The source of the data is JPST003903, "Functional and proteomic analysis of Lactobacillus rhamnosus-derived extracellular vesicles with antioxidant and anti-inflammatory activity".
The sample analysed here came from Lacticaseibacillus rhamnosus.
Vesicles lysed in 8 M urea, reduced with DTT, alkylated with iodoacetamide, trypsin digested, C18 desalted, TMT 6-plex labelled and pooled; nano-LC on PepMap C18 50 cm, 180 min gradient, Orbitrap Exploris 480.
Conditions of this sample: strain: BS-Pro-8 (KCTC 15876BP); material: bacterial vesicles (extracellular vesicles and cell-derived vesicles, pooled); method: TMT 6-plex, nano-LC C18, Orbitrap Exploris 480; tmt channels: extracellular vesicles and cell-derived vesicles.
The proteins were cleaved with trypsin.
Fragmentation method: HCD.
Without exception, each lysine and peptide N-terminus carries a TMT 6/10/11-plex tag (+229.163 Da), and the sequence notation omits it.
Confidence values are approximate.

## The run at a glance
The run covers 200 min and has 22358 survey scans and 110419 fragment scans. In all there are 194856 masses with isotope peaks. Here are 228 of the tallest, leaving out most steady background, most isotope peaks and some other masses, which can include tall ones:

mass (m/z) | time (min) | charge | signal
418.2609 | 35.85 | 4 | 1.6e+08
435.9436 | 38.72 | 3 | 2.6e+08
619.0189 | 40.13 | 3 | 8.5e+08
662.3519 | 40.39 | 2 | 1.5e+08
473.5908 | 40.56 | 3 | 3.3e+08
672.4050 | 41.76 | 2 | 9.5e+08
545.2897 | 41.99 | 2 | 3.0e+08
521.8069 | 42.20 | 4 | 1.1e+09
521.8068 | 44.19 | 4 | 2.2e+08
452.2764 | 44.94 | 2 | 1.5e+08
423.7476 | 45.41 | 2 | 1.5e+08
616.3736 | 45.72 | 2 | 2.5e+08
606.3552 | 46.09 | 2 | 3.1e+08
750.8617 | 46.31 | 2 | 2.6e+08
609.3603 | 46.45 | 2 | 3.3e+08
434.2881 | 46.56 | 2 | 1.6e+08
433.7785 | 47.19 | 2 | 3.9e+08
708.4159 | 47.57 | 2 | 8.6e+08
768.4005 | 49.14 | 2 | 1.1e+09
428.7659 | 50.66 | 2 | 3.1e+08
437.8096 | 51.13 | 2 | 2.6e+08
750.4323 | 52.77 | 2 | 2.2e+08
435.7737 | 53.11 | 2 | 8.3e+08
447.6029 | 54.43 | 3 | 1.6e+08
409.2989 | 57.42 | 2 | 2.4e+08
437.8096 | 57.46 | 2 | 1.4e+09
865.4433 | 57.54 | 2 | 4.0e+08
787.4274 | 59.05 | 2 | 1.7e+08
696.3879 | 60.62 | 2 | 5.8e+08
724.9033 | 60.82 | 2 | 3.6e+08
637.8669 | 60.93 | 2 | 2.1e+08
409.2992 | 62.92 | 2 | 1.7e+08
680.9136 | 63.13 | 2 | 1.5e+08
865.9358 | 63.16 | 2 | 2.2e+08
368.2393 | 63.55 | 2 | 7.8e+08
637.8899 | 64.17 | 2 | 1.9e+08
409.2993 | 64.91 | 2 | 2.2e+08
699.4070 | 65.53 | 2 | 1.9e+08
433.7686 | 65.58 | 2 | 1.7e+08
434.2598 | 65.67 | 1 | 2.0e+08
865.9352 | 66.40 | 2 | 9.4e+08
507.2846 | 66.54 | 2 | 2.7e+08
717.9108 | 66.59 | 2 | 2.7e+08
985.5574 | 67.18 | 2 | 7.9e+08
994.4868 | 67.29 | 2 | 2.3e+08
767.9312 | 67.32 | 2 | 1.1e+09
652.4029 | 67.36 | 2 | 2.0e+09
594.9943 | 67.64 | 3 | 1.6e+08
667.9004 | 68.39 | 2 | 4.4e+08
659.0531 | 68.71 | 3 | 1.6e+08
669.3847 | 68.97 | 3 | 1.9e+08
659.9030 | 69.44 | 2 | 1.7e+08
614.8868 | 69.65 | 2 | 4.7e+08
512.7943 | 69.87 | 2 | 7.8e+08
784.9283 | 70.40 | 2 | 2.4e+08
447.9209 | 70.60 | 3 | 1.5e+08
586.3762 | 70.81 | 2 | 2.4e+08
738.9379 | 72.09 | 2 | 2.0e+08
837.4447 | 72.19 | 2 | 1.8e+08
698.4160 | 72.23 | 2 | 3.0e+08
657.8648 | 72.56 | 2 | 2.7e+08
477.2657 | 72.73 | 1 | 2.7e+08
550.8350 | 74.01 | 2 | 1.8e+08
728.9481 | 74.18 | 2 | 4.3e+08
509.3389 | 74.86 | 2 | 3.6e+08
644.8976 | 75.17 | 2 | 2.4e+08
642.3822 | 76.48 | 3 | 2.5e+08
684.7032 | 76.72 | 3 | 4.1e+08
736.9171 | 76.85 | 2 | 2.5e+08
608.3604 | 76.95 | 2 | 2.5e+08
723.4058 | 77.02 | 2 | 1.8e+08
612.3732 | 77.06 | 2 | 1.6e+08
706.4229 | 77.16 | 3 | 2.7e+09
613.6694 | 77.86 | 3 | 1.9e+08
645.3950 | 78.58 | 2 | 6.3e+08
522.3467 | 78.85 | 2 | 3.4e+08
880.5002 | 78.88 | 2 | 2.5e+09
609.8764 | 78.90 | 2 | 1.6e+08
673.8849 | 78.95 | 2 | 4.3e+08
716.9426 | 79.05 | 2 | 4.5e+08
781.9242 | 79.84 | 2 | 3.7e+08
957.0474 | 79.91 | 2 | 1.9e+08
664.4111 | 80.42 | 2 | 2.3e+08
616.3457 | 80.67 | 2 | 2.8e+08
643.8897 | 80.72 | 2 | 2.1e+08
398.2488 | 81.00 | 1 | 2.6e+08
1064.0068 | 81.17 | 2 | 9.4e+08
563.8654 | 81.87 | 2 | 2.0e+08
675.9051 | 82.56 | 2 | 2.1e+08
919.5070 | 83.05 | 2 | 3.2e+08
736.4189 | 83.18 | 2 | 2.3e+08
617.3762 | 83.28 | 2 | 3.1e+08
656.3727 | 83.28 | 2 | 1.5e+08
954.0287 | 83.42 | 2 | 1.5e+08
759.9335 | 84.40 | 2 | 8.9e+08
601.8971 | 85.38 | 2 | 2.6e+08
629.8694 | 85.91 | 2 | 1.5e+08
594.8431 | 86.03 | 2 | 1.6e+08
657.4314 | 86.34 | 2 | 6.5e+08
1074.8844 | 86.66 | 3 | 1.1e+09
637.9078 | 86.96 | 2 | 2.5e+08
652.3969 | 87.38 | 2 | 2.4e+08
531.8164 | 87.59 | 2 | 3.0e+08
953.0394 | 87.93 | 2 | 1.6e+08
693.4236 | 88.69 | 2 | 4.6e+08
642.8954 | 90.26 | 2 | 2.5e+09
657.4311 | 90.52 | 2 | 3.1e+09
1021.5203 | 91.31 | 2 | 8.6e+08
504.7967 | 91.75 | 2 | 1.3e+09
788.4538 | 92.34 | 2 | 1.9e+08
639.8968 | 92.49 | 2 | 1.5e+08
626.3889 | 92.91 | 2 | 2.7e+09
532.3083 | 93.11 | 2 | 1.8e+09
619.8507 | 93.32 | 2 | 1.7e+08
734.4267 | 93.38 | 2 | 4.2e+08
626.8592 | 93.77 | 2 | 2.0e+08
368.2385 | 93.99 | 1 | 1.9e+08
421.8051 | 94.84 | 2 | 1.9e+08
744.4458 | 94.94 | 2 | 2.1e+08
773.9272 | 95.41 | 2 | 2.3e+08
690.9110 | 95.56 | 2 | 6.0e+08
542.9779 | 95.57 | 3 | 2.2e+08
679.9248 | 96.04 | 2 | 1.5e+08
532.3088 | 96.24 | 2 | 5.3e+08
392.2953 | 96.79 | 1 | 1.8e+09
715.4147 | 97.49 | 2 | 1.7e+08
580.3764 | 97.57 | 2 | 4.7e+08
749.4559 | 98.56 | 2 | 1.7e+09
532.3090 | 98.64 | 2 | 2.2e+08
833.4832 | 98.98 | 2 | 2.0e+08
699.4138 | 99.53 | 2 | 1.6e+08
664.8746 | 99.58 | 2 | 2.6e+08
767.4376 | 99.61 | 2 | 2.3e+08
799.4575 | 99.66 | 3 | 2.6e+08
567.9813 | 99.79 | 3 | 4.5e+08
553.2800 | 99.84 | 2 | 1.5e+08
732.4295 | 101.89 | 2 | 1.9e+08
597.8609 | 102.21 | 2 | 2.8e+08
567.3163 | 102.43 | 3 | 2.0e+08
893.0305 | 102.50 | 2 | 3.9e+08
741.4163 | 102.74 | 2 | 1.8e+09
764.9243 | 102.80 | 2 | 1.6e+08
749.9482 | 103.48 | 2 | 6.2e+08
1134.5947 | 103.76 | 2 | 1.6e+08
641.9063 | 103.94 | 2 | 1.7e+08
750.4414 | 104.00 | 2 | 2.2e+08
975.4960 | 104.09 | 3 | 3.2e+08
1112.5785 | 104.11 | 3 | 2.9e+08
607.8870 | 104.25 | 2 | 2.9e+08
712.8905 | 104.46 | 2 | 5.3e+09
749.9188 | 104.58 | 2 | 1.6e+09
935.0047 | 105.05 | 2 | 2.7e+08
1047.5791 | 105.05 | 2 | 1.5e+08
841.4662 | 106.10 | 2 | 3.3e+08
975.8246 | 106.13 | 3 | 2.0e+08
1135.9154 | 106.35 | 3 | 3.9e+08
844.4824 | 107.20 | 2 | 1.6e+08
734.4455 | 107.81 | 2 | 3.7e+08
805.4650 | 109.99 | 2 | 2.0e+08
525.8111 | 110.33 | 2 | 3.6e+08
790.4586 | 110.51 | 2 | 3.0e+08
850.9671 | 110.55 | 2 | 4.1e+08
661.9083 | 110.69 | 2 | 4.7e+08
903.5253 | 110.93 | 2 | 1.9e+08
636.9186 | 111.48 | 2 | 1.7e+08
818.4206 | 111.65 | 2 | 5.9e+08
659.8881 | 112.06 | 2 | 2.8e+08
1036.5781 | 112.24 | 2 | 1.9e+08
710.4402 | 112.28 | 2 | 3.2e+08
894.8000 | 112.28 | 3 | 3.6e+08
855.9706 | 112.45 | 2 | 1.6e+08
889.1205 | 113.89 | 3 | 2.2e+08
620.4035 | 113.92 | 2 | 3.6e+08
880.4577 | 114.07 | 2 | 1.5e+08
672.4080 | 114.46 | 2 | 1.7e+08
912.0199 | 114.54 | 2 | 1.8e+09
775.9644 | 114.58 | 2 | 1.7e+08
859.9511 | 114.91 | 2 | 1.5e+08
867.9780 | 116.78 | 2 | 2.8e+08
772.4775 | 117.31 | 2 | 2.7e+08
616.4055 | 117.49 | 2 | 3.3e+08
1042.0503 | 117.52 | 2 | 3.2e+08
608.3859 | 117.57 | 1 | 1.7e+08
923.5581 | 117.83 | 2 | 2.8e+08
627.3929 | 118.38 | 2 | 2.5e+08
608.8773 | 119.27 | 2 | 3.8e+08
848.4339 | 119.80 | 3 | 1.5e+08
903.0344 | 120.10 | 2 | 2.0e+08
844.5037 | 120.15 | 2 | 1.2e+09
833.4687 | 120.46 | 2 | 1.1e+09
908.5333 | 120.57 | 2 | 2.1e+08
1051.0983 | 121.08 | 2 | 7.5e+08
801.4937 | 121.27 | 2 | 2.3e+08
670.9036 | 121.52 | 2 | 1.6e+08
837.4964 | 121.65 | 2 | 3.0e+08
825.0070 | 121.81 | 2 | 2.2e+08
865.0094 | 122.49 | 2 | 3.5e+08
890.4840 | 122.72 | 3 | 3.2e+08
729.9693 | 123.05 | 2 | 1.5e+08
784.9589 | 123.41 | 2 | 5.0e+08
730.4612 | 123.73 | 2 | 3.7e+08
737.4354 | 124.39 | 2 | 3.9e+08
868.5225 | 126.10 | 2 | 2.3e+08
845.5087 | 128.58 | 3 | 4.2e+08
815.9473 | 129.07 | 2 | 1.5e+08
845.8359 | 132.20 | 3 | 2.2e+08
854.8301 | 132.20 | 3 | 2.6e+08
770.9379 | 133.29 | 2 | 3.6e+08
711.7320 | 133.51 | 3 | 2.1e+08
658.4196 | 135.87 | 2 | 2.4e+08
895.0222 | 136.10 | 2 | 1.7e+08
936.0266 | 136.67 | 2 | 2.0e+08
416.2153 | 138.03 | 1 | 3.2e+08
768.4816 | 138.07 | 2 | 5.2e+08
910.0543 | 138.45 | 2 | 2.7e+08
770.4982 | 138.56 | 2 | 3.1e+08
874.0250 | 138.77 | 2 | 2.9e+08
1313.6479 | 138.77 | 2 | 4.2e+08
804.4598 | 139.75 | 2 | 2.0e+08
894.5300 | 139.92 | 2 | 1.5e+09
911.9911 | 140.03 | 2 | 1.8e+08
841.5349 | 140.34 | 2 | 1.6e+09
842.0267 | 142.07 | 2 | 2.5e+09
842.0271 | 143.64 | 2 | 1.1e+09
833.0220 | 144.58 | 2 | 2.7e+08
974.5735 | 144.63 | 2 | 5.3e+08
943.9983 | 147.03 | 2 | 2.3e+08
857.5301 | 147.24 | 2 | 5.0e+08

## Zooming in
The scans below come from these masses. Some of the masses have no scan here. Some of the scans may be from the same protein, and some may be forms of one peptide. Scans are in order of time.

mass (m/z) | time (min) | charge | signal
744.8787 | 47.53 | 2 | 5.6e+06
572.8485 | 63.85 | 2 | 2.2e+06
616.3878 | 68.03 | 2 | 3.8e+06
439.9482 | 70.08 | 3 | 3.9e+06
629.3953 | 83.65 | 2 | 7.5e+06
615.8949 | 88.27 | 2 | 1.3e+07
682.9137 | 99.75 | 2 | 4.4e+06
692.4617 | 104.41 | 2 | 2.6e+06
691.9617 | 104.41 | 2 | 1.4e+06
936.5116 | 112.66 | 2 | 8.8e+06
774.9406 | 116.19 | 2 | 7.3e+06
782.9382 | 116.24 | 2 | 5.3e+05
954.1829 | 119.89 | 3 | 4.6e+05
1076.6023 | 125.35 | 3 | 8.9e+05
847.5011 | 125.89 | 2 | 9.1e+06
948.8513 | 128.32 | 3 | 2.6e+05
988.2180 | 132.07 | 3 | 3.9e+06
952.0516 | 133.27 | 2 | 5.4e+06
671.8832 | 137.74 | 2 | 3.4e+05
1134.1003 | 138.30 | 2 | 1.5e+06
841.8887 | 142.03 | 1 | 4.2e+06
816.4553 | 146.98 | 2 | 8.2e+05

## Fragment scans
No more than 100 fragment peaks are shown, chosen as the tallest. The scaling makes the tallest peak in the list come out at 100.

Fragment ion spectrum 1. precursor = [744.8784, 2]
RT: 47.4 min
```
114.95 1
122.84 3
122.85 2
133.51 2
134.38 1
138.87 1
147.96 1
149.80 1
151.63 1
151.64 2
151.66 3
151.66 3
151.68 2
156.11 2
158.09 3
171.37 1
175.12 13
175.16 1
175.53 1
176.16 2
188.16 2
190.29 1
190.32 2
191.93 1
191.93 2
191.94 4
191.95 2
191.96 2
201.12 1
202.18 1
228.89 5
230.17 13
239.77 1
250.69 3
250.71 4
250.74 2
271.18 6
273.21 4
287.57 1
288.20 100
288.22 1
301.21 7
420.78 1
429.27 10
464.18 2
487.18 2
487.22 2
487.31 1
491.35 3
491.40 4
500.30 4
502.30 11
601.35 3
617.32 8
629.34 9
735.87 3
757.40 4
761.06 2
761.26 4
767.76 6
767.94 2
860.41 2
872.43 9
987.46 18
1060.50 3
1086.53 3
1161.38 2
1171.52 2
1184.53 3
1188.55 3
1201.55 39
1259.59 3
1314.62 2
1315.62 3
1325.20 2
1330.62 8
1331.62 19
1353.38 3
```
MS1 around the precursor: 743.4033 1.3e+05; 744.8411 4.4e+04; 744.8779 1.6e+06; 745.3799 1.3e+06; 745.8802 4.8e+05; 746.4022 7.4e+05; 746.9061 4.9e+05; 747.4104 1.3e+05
Interpretation: AQAEQDDVDIR
Match probability: 99%
Assigned peaks:
158.09,y1-NH3
175.12,y1
230.17,whole tag
271.18,y2-NH3
273.21,a1
288.20,y2
301.21,b1
429.27,b2
500.30,b3
502.30,y4
601.35,a4
617.32,y5
629.34,b4
735.87,precursor-H2O²⁺
757.40,b5
860.41,y7
872.43,b6
987.46,b7
1060.50,y9
1086.53,b8
1171.52,y10-NH3
1184.53,b9-NH3
1188.55,y10
1201.55,b9

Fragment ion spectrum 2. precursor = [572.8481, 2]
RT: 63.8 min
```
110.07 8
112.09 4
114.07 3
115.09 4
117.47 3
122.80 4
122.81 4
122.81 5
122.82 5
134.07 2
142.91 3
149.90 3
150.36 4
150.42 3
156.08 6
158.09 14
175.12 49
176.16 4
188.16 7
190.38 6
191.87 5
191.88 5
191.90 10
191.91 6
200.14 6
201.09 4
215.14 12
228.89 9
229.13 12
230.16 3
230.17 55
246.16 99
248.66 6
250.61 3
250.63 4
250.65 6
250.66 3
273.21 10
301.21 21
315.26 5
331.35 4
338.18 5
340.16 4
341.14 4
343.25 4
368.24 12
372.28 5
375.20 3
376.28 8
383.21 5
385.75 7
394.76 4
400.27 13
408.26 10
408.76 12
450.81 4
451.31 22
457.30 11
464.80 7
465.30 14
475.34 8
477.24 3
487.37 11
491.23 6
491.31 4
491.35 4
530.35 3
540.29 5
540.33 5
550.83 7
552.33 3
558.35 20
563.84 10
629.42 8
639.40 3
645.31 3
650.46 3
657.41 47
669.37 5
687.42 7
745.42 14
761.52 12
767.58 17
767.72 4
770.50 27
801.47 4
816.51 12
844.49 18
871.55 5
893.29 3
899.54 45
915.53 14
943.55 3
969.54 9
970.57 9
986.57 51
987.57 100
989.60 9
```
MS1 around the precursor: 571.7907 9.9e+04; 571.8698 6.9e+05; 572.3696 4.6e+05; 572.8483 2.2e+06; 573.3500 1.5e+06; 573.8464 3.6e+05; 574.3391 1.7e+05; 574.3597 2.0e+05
Interpretation: AVGTVIEAR
Match probability: 99%
Assigned peaks:
112.09,imm R-NH3
158.09,y1-NH3
175.12,y1
229.13,y2-NH3
230.17,whole tag
246.16,y2
273.21,a1
301.21,b1
372.28,a2
375.20,y3
400.27,b2
457.30,b3
530.35,a4
540.33,b4-H2O
558.35,b4
563.84,precursor-H2O²⁺
629.42,a5
639.40,b5-H2O
657.41,b5
745.42,y7
770.50,b6
844.49,y8
899.54,b7
970.57,b8

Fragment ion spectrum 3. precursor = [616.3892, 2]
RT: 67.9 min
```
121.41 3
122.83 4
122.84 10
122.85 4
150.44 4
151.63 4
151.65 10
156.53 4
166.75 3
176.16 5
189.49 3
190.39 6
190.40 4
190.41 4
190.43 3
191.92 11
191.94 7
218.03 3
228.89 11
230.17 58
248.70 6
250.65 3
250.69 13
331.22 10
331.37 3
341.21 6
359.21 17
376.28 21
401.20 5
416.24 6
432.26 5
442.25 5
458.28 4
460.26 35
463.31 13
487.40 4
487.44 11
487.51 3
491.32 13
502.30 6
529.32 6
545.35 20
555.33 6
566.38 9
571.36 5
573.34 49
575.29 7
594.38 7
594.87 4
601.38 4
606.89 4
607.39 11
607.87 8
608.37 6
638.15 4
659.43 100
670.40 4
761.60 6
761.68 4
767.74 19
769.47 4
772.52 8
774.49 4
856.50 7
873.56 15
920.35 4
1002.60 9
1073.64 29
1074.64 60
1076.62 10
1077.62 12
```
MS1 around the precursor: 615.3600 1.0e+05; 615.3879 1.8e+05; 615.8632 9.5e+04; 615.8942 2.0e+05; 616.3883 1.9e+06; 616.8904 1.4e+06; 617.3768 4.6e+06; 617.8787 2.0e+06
Interpretation: ETIPVSK
Match probability: 99%
Assigned peaks:
230.17,whole tag
331.22,a1
359.21,b1
376.28,y1
432.26,a2
442.25,b2-H2O
460.26,b2
463.31,y2
545.35,a3
555.33,b3-H2O
573.34,b3
607.39,precursor-H2O²⁺
607.87,precursor-NH3²⁺
659.43,y4
670.40,b4
769.47,b5
772.52,y5
856.50,b6
873.56,y6

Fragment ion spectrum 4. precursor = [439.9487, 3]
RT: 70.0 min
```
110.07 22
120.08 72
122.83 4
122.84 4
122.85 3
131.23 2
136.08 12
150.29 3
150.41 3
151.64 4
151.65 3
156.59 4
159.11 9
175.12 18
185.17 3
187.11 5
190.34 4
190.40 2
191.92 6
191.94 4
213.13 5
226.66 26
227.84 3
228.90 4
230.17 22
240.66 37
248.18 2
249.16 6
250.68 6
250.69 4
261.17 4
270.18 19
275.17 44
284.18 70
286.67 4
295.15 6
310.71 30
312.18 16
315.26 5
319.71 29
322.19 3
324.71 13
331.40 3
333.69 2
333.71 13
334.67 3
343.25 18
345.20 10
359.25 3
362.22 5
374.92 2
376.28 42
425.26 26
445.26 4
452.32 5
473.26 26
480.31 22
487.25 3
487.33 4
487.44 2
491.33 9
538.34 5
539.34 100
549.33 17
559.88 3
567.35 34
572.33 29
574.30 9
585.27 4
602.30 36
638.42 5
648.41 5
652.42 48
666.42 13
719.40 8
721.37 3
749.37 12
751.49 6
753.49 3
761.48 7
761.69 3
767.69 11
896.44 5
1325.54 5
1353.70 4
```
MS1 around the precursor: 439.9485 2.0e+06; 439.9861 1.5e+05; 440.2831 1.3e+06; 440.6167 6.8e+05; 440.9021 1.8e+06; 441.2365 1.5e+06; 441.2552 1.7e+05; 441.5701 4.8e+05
Interpretation: LHSVIYK
Match probability: 99%
Assigned peaks:
110.07,imm H
136.08,imm Y
159.11,internal SV-CO
187.11,internal SV
230.17,whole tag
240.66,b2²⁺
275.17,b3-H2O²⁺
284.18,b3²⁺
315.26,a1
324.71,b4-H2O²⁺
333.71,b4²⁺
343.25,b1
359.25,y1-NH3
376.28,y1
452.32,a2
480.31,b2
539.34,y2
549.33,b3-H2O
567.35,b3
638.42,a4
648.41,b4-H2O
652.42,y3
666.42,b4
751.49,y4
761.48,b5-H2O
Likely co-fragmented peptide: DQEFFIHR (3+, m/z 440.90): y1 175.12, y2 312.18, y3 425.26, b2 473.26, y4 572.33, b3 602.30, y5 719.40, b4 749.37, b5 896.44

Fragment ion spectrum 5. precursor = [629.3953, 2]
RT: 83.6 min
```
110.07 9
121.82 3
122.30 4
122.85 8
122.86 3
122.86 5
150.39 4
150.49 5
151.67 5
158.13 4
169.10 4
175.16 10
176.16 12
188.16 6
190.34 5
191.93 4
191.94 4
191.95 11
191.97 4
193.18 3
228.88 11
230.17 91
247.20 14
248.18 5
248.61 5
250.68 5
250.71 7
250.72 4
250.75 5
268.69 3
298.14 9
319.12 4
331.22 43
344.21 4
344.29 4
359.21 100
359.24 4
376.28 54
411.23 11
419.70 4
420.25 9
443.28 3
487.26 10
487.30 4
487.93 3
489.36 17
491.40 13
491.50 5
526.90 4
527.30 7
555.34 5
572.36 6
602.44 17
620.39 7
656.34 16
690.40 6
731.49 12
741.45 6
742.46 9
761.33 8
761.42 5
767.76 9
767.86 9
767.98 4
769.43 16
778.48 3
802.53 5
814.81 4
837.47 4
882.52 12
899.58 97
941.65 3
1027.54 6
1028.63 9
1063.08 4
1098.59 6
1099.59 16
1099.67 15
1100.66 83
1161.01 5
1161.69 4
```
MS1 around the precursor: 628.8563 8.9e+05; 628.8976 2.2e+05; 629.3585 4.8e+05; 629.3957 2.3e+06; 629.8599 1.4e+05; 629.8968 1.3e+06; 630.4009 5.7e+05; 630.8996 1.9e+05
Interpretation: EPAELIK
Match probability: 99%
Assigned peaks:
169.10,internal PA
230.17,whole tag
298.14,internal PAE
331.22,a1
359.21,b1
376.28,y1
411.23,internal PAEL
489.36,y2
527.30,b3
602.44,y3
620.39,precursor-H2O²⁺
656.34,b4
731.49,y4
769.43,b5
802.53,y5
882.52,b6
899.58,y6

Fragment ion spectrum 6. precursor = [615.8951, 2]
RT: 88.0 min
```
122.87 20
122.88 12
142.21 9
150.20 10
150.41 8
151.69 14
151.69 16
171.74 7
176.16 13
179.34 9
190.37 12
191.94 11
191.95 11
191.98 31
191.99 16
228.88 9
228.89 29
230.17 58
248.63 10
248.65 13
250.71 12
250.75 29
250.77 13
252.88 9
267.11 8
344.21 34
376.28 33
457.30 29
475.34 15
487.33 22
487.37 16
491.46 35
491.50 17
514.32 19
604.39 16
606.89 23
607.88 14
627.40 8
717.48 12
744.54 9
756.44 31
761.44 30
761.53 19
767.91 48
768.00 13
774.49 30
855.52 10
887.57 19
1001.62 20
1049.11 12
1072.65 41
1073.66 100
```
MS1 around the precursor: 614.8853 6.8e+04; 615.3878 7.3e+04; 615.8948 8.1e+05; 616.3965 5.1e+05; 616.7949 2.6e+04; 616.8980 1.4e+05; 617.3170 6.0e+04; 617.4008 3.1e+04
Interpretation: NLGIEVK
Match probability: 99%
Assigned peaks:
230.17,whole tag
344.21,b1
376.28,y1
457.30,b2
475.34,y2
514.32,b3
604.39,y3
606.89,precursor-H2O²⁺
627.40,b4
717.48,y4
756.44,b5
774.49,y5
855.52,b6
887.57,y6

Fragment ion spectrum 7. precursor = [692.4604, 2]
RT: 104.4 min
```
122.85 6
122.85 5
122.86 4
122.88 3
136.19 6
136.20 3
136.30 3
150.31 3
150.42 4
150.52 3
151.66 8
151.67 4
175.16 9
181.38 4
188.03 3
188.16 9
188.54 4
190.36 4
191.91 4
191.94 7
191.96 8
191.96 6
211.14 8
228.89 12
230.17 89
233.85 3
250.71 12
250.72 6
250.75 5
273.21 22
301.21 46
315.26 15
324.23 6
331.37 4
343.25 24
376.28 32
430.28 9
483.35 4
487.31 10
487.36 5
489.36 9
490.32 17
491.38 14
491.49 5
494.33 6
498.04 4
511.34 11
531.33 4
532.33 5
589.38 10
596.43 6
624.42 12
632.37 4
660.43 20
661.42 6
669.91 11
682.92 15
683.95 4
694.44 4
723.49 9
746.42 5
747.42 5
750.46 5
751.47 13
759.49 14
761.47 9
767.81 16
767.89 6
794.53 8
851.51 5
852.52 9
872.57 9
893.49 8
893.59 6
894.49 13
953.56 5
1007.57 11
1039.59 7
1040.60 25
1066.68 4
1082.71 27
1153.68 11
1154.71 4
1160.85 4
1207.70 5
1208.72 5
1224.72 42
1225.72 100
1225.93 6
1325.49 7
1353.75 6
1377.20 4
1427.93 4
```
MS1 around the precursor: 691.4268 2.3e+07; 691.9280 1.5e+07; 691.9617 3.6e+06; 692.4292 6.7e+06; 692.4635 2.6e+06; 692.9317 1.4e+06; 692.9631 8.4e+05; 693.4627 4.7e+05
Interpretation: APIIVAVNK at M+1
Match probability: 99%
Assigned peaks:
230.17,whole tag
273.21,a1
301.21,b1
324.23,internal PII
376.28,y1
483.35,a3
490.32,y2
494.33,internal PIIVA
511.34,b3
589.38,y3
596.43,a4
624.42,b4
660.43,y4
723.49,b5
759.49,y5
794.53,b6
872.57,y6
893.59,b7
1082.71,y8

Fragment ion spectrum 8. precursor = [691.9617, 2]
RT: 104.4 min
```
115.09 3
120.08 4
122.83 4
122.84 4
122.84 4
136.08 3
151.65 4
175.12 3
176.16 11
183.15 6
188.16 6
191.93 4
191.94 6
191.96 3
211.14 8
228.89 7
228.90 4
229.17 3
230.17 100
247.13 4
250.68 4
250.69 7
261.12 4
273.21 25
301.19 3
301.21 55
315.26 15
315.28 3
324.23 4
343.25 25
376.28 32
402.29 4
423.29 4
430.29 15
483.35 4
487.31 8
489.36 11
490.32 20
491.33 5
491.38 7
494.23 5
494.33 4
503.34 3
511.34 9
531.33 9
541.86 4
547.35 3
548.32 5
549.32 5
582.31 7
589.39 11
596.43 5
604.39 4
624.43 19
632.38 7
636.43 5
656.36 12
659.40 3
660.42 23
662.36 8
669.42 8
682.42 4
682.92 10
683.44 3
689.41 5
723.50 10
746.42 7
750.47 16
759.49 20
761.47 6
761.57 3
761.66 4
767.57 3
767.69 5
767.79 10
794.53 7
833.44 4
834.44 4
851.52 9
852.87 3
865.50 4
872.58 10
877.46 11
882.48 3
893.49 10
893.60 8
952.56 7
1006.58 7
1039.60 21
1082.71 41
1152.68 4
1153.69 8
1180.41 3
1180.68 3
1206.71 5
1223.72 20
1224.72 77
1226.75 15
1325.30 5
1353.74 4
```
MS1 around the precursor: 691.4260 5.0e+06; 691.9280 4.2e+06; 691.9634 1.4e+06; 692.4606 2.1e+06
Interpretation: APIIVAVNK
Match probability: 99%
Assigned peaks:
230.17,whole tag
273.21,a1
301.21,b1
324.23,internal PII
376.28,y1
423.29,internal PIIV
483.35,a3
490.32,y2
494.33,internal PIIVA
511.34,b3
541.86,y8²⁺
589.39,y3
596.43,a4
624.43,b4
660.42,y4
683.44,precursor-NH3²⁺
723.50,b5
759.49,y5
794.53,b6
872.58,y6
893.60,b7
1082.71,y8

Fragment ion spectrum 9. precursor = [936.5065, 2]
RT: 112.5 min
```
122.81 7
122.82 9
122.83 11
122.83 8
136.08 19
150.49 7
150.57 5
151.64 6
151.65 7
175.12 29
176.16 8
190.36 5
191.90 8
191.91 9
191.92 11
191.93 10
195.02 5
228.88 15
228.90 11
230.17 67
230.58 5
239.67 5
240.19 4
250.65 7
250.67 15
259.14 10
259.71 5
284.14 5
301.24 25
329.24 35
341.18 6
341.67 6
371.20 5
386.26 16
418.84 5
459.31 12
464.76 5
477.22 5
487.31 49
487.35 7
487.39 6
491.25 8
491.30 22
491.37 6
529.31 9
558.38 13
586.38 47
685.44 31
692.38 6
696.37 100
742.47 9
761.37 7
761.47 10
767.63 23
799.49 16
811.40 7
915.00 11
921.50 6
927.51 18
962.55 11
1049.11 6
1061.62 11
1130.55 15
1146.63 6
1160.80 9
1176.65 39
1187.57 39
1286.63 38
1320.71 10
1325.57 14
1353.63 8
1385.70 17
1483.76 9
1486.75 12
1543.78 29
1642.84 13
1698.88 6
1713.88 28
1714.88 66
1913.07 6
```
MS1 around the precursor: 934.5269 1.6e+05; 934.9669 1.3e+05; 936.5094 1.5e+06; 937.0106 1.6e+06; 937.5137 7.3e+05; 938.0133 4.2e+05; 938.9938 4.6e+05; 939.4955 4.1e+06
Interpretation: VGTVVGGYVDSGYITR
Match probability: 99%
Assigned peaks:
136.08,imm Y
175.12,y1
230.17,whole tag
259.14,y2-NH3
301.24,a1
329.24,b1
386.26,b2
459.31,a3
487.31,b3
558.38,a4
586.38,b4
685.44,b5
696.37,y6
742.47,b6
799.49,b7
811.40,y7
927.51,precursor-H2O²⁺
962.55,b8
1061.62,b9
1130.55,y10
1176.65,b10
1187.57,y11
1286.63,y12
1320.71,b12
1385.70,y13
1483.76,b13
1486.75,y14
1543.78,y15

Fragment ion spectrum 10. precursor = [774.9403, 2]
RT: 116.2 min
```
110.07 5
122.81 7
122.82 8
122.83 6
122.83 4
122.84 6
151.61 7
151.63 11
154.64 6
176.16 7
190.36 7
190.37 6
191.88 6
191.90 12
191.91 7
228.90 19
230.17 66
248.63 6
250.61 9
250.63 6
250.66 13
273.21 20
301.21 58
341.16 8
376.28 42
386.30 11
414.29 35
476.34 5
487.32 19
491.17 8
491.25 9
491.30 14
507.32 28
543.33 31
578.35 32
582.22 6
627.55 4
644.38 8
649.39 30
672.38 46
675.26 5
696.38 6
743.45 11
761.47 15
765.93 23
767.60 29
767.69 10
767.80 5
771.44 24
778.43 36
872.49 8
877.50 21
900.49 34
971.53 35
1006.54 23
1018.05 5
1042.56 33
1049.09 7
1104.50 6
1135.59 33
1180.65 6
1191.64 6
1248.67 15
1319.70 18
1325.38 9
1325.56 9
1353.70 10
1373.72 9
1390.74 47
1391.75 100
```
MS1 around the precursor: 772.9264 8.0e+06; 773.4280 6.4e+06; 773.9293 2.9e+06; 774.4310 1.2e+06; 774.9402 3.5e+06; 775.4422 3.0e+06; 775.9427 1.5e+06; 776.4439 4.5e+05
Interpretation: AIEEVEAAMK
Match probability: 99%
Assigned peaks:
230.17,whole tag
273.21,a1
301.21,b1
376.28,y1
386.30,a2
414.29,b2
507.32,y2
543.33,b3
578.35,y3
644.38,a4
649.39,y4
672.38,b4
743.45,a5
765.93,precursor-H2O²⁺
771.44,b5
778.43,y5
872.49,a6
877.50,y6
900.49,b6
971.53,b7
1006.54,y7
1042.56,b8
1135.59,y8
1248.67,y9

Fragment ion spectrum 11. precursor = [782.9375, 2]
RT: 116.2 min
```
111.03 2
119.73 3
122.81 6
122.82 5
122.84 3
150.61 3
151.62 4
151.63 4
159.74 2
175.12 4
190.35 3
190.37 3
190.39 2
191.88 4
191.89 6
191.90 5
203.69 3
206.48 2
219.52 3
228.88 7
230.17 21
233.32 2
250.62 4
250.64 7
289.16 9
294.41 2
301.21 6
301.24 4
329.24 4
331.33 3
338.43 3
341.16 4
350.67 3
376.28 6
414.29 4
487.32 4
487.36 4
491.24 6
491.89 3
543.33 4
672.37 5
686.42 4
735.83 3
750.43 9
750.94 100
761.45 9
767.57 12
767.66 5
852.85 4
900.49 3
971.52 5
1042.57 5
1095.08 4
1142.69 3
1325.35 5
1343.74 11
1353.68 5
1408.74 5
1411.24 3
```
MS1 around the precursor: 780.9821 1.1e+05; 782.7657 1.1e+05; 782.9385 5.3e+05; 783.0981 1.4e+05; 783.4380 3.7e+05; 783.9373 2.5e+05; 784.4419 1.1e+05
Against scan 10, the neutral mass is about 15.99 Da heavier. The peaks in common include that scan's b1, b2, b3, b4, b6, b7 and y1.
Interpretation: AIEEVEAAM[+15.9949]K
Match probability: 90%
Assigned peaks:
230.17,whole tag
301.21,b1
376.28,y1
414.29,b2
543.33,b3
672.37,b4
750.94,precursor-CH4SO²⁺
900.49,b6
971.52,b7

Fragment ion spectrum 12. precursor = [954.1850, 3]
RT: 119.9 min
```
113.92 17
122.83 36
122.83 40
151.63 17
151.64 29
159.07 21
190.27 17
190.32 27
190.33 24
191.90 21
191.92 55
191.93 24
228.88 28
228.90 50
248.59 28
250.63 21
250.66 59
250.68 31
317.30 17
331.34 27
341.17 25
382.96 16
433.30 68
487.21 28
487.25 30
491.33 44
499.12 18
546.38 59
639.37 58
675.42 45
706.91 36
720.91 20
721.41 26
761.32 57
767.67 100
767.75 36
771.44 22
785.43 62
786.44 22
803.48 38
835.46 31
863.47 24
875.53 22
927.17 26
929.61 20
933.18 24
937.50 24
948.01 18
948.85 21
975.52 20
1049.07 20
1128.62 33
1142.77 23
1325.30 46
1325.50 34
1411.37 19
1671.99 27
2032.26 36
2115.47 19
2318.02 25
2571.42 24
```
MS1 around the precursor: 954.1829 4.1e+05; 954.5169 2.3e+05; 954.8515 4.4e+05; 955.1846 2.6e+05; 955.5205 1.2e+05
Interpretation: ERPLPEVLNYEVGM[+15.9949]NAQELGK
Match probability: 90%
Assigned peaks:
433.30,y2
546.38,y3
639.37,b9²⁺
675.42,y4
720.91,b10²⁺
721.41,b10²⁺+i
785.43,b11²⁺
803.48,y5
863.47,b13²⁺
1128.62,y9-CH4SO

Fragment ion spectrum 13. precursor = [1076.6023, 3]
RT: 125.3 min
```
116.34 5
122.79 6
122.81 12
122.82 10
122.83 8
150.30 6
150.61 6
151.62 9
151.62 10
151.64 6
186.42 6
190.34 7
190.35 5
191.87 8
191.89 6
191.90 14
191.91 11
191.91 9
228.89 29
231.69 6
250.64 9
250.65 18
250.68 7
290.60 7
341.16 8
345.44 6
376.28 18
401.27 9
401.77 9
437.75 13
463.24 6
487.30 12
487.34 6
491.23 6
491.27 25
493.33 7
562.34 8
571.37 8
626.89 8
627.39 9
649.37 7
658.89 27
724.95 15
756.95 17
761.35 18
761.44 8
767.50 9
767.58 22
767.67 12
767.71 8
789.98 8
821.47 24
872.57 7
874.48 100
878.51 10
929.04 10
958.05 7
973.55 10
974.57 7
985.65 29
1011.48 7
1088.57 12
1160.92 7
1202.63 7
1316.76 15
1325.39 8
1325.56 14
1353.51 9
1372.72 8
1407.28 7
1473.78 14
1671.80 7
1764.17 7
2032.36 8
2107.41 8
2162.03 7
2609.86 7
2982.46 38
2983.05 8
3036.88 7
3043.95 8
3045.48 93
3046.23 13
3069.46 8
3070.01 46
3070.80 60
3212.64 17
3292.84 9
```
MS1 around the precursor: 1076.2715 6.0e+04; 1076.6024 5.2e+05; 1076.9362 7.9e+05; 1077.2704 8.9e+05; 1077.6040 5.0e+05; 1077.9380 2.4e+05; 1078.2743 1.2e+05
Interpretation: VKDALPSM[+15.9949]PVEITGLNDVPQSADK
Match probability: 99%
Assigned peaks:
376.28,y1
401.27,b3²⁺
401.77,b3²⁺+i
437.75,y6²⁺
493.33,b5²⁺
562.34,y3
649.37,y4
658.89,b8²⁺
756.95,b10²⁺
821.47,b11²⁺
872.57,b4
874.48,y6
973.55,y7
985.65,b5
1088.57,y8
1202.63,y9
1316.76,b8
1372.72,y11
1473.78,y12

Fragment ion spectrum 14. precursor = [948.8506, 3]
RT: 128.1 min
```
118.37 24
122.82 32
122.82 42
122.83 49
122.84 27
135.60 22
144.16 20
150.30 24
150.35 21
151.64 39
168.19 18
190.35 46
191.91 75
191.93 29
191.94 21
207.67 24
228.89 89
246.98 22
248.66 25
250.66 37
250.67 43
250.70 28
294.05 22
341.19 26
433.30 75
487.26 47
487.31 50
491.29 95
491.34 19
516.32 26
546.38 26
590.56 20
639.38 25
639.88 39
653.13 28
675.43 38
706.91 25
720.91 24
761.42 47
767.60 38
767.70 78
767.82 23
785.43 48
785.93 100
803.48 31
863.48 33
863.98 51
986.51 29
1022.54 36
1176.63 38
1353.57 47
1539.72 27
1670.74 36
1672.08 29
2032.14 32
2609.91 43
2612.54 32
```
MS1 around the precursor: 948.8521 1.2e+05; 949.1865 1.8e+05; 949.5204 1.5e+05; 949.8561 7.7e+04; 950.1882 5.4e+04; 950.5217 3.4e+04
Relative to scan 12, this peptide measures about 16.00 Da lighter. The peaks in common include scan 12's b9²⁺, b10²⁺, b11²⁺, b13²⁺, y2, y3, y4 and y5.
Interpretation: ERPLPEVLNYEVGMNAQELGK
Match probability: 90%
Assigned peaks:
433.30,y2
546.38,y3
639.38,b9²⁺
639.88,b9²⁺+i
675.43,y4
720.91,b10²⁺
785.43,b11²⁺
803.48,y5
863.48,b13²⁺
863.98,b13²⁺+i
1176.63,y9

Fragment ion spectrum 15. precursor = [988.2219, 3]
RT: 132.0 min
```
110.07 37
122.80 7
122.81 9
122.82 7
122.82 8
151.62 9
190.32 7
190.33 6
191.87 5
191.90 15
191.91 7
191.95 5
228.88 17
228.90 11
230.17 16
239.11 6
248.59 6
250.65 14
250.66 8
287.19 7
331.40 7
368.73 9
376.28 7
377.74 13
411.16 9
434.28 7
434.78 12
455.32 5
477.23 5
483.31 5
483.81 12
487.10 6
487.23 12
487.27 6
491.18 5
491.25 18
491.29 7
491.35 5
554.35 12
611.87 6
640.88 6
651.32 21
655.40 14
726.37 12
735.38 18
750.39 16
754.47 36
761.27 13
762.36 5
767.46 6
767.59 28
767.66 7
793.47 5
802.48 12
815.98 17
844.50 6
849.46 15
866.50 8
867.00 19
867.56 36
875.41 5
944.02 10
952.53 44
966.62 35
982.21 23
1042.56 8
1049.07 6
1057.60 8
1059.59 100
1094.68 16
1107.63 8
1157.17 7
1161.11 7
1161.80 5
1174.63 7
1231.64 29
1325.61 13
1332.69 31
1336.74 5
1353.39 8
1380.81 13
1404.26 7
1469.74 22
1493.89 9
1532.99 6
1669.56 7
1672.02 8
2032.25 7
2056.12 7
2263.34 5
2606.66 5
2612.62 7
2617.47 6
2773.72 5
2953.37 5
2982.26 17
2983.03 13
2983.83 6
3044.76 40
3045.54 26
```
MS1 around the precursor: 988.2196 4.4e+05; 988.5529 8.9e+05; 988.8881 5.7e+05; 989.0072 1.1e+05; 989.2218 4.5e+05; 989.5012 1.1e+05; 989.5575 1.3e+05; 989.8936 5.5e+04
Interpretation: GPVATVLVQQGTLHTGDPIVVGNTFGR
Match probability: 99%
Assigned peaks:
110.07,imm H
230.17,whole tag
239.11,internal HT
287.19,b1
411.16,internal HTGD
455.32,a3
483.31,b3
554.35,b4
651.32,y6
655.40,b5
726.37,y14-H2O²⁺
735.38,y14²⁺
750.39,y7
754.47,b6
815.98,b14²⁺
849.46,y8
866.50,b15²⁺
867.56,b7
944.02,b17-NH3²⁺
952.53,b17²⁺
966.62,b8
982.21,precursor-H2O³⁺
1057.60,b19²⁺
1059.59,y10
1094.68,b9
1174.63,y11
1231.64,y12
1332.69,y13
1380.81,b12
1469.74,y14
1493.89,b13

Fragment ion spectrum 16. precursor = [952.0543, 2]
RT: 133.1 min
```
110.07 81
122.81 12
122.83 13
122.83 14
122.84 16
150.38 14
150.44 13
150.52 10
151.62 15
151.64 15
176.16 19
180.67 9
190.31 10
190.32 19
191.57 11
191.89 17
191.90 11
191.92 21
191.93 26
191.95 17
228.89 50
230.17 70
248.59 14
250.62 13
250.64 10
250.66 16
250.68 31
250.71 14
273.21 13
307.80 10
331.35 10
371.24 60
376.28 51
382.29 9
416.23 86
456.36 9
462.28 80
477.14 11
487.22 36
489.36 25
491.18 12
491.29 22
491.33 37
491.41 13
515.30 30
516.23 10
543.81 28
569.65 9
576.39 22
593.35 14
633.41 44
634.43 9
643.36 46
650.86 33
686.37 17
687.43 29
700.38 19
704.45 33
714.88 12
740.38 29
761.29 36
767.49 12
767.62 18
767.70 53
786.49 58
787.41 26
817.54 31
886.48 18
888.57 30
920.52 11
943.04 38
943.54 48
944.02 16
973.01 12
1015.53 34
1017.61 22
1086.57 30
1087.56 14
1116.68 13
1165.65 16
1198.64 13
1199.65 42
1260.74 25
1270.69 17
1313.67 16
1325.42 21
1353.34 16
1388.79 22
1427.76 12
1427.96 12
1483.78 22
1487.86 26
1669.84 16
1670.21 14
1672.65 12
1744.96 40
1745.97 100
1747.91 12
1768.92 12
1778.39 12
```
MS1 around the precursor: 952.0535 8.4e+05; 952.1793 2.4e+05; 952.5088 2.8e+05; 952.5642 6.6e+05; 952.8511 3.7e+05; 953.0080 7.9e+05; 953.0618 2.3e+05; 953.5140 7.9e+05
Interpretation: ADVQGSVEALAGSLK
Match probability: 99%
Assigned peaks:
230.17,whole tag
273.21,a1
376.28,y1
416.23,b2
489.36,y2
515.30,b3
576.39,y3
633.41,y4
643.36,b4
687.43,y5-NH3
700.38,b5
704.45,y5
787.41,b6
817.54,y6
886.48,b7
888.57,y7
943.04,precursor-H2O²⁺
943.54,precursor-NH3²⁺
1015.53,b8
1017.61,y8
1086.57,b9
1116.68,y9
1199.65,b10
1260.74,y11
1270.69,b11
1388.79,y12
1487.86,y13
Likely co-fragmented peptide: VTGVTVHYVDAGIDTGEIIAQDPVR (3+, m/z 952.18): y3 371.24, b6 786.49, y11 1198.64, y12 1313.67, y14 1483.78, y16 1669.84, y17 1768.92

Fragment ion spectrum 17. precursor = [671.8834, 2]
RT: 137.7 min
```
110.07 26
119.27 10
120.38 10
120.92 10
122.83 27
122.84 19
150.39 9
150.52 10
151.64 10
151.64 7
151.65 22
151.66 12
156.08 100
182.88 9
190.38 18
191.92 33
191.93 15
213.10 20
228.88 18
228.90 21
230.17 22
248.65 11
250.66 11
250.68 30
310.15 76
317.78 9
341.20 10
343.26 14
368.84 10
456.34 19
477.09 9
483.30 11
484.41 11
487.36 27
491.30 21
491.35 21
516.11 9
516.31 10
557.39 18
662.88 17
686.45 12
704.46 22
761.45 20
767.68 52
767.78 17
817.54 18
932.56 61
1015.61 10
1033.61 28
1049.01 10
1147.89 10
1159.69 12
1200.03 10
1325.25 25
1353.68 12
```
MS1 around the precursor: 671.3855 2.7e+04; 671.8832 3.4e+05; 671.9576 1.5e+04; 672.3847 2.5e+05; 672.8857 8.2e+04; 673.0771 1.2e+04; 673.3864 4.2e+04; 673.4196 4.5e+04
Interpretation: LITFLDTPGH
Match probability: 99%
Assigned peaks:
110.07,imm H
156.08,y1
213.10,y2
230.17,whole tag
310.15,y3
343.26,b1
456.34,b2
557.39,b3
662.88,precursor-H2O²⁺
686.45,b4-H2O
704.46,b4
817.54,b5
932.56,b6
1015.61,b7-H2O
1033.61,b7

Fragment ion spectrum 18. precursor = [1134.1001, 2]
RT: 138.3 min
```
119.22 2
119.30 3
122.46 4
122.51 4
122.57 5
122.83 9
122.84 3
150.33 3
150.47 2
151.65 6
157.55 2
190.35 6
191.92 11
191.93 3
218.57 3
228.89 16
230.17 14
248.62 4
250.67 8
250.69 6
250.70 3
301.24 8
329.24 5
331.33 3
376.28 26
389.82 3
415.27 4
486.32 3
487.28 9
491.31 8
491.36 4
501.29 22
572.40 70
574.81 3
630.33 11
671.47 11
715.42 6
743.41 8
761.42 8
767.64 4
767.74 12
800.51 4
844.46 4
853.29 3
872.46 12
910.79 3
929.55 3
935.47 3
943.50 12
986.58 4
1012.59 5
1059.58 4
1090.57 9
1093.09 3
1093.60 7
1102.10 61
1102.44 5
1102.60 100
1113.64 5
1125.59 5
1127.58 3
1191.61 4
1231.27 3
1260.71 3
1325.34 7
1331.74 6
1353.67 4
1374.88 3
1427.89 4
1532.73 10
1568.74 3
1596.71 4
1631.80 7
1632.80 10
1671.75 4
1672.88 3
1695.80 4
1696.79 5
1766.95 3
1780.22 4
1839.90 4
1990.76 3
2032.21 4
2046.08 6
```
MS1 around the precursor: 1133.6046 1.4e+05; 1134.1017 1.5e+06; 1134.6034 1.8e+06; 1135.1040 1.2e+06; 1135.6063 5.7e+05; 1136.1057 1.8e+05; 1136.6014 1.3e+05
Interpretation: VGDEIEAFTM[+15.9949]EEVPVK
Match probability: 99%
Assigned peaks:
230.17,whole tag
301.24,a1
329.24,b1
376.28,y1
501.29,b3
572.40,y3
630.33,b4
671.47,y4
715.42,a5
743.41,b5
800.51,y5
844.46,a6
872.46,b6
929.55,y6
943.50,b7
1012.59,y7-CH4SO
1090.57,b8
1102.10,precursor-CH4SO²⁺
1102.60,precursor-CH4SO²⁺+i
1113.64,y8-CH4SO
1125.59,precursor-NH3²⁺
1191.61,b9
1260.71,y9-CH4SO
1331.74,y10-CH4SO
1532.73,b12-CH4SO
1568.74,a12
1596.71,b12
1631.80,b13-CH4SO
1632.80,b13-CH4SO+i
1695.80,b13
1696.79,b13+i

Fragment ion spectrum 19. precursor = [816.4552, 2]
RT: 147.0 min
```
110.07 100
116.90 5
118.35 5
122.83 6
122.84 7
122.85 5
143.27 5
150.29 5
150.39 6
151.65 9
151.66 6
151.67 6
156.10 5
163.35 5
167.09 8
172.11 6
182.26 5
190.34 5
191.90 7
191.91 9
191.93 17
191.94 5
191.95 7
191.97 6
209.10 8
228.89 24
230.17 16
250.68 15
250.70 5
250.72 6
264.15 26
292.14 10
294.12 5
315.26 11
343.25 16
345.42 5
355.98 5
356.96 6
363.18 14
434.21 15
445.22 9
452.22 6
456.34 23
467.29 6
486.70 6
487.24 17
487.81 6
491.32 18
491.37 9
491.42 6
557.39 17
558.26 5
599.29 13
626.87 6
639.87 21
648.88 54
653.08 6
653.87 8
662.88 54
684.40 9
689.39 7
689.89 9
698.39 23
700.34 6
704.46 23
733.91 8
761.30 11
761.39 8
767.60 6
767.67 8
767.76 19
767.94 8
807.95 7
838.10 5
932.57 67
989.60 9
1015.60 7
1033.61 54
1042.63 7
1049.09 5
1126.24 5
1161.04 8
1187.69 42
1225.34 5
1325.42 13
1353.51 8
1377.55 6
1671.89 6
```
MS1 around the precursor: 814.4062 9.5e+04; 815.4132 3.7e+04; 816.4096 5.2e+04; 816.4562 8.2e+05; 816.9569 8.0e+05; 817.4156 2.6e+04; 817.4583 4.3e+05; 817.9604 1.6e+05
Relative to scan 17, this peptide measures about 289.14 Da heavier. Shared peaks include scan 17's b1, b2, b3, b4, b6 and b7. Moved by the same mass: that scan's y1 to 445.22 (y4 here), y3 to 599.29 (y6 here).
Interpretation: LITFLDTPGHAAF
Match probability: 99%
Assigned peaks:
110.07,imm H
209.10,internal HA
230.17,whole tag
292.14,internal PGH
315.26,a1
343.25,b1
363.18,internal PGHA
434.21,internal PGHAA
445.22,y4
456.34,b2
557.39,b3
599.29,y6
653.87,b10-H2O²⁺
662.88,b10²⁺
689.39,b11-H2O²⁺
689.89,b11-H2O²⁺+i
698.39,b11²⁺
700.34,y7
704.46,b4
733.91,b12²⁺
932.57,b6
1015.60,b7-H2O
1033.61,b7
1187.69,b9

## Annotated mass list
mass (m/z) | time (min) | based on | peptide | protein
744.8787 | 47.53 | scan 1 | AQAEQDDVDIR | infB
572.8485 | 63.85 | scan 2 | AVGTVIEAR | infB
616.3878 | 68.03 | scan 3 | ETIPVSK | infB
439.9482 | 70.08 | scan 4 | LHSVIYK | infB
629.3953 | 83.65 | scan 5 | EPAELIK | infB
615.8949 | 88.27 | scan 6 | NLGIEVK | infB
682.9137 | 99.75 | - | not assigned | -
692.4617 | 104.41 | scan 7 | APIIVAVNK at M+1 | infB
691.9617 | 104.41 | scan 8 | APIIVAVNK | infB
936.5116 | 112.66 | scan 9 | VGTVVGGYVDSGYITR | infB
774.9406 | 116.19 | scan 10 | AIEEVEAAMK | infB
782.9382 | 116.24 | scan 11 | AIEEVEAAM[+15.9949]K | infB
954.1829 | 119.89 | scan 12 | ERPLPEVLNYEVGM[+15.9949]NAQELGK | infB
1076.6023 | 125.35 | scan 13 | VKDALPSM[+15.9949]PVEITGLNDVPQSADK | infB
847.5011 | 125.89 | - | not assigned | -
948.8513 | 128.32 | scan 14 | ERPLPEVLNYEVGMNAQELGK | infB
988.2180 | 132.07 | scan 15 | GPVATVLVQQGTLHTGDPIVVGNTFGR | infB
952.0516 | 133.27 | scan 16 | ADVQGSVEALAGSLK | infB
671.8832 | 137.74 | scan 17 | LITFLDTPGH | infB
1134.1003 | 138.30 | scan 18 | VGDEIEAFTM[+15.9949]EEVPVK | infB
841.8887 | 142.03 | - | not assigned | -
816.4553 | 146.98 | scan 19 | LITFLDTPGHAAF | infB

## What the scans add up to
- Scans 1, 2, 3, 4, 5, 6, 7, 8, 9, 10, 11, 12, 13, 14, 15, 16, 17, 18 and 19: 16 peptides of Translation initiation factor IF-2 (infB, A0AAP7FWB1). These scans cover residues 26-32, 344-364, 369-375, 483-495, 535-543, 609-617, 623-649, 661-684, 739-753, 800-827, 846-868 and 917-932 of its 932 residues.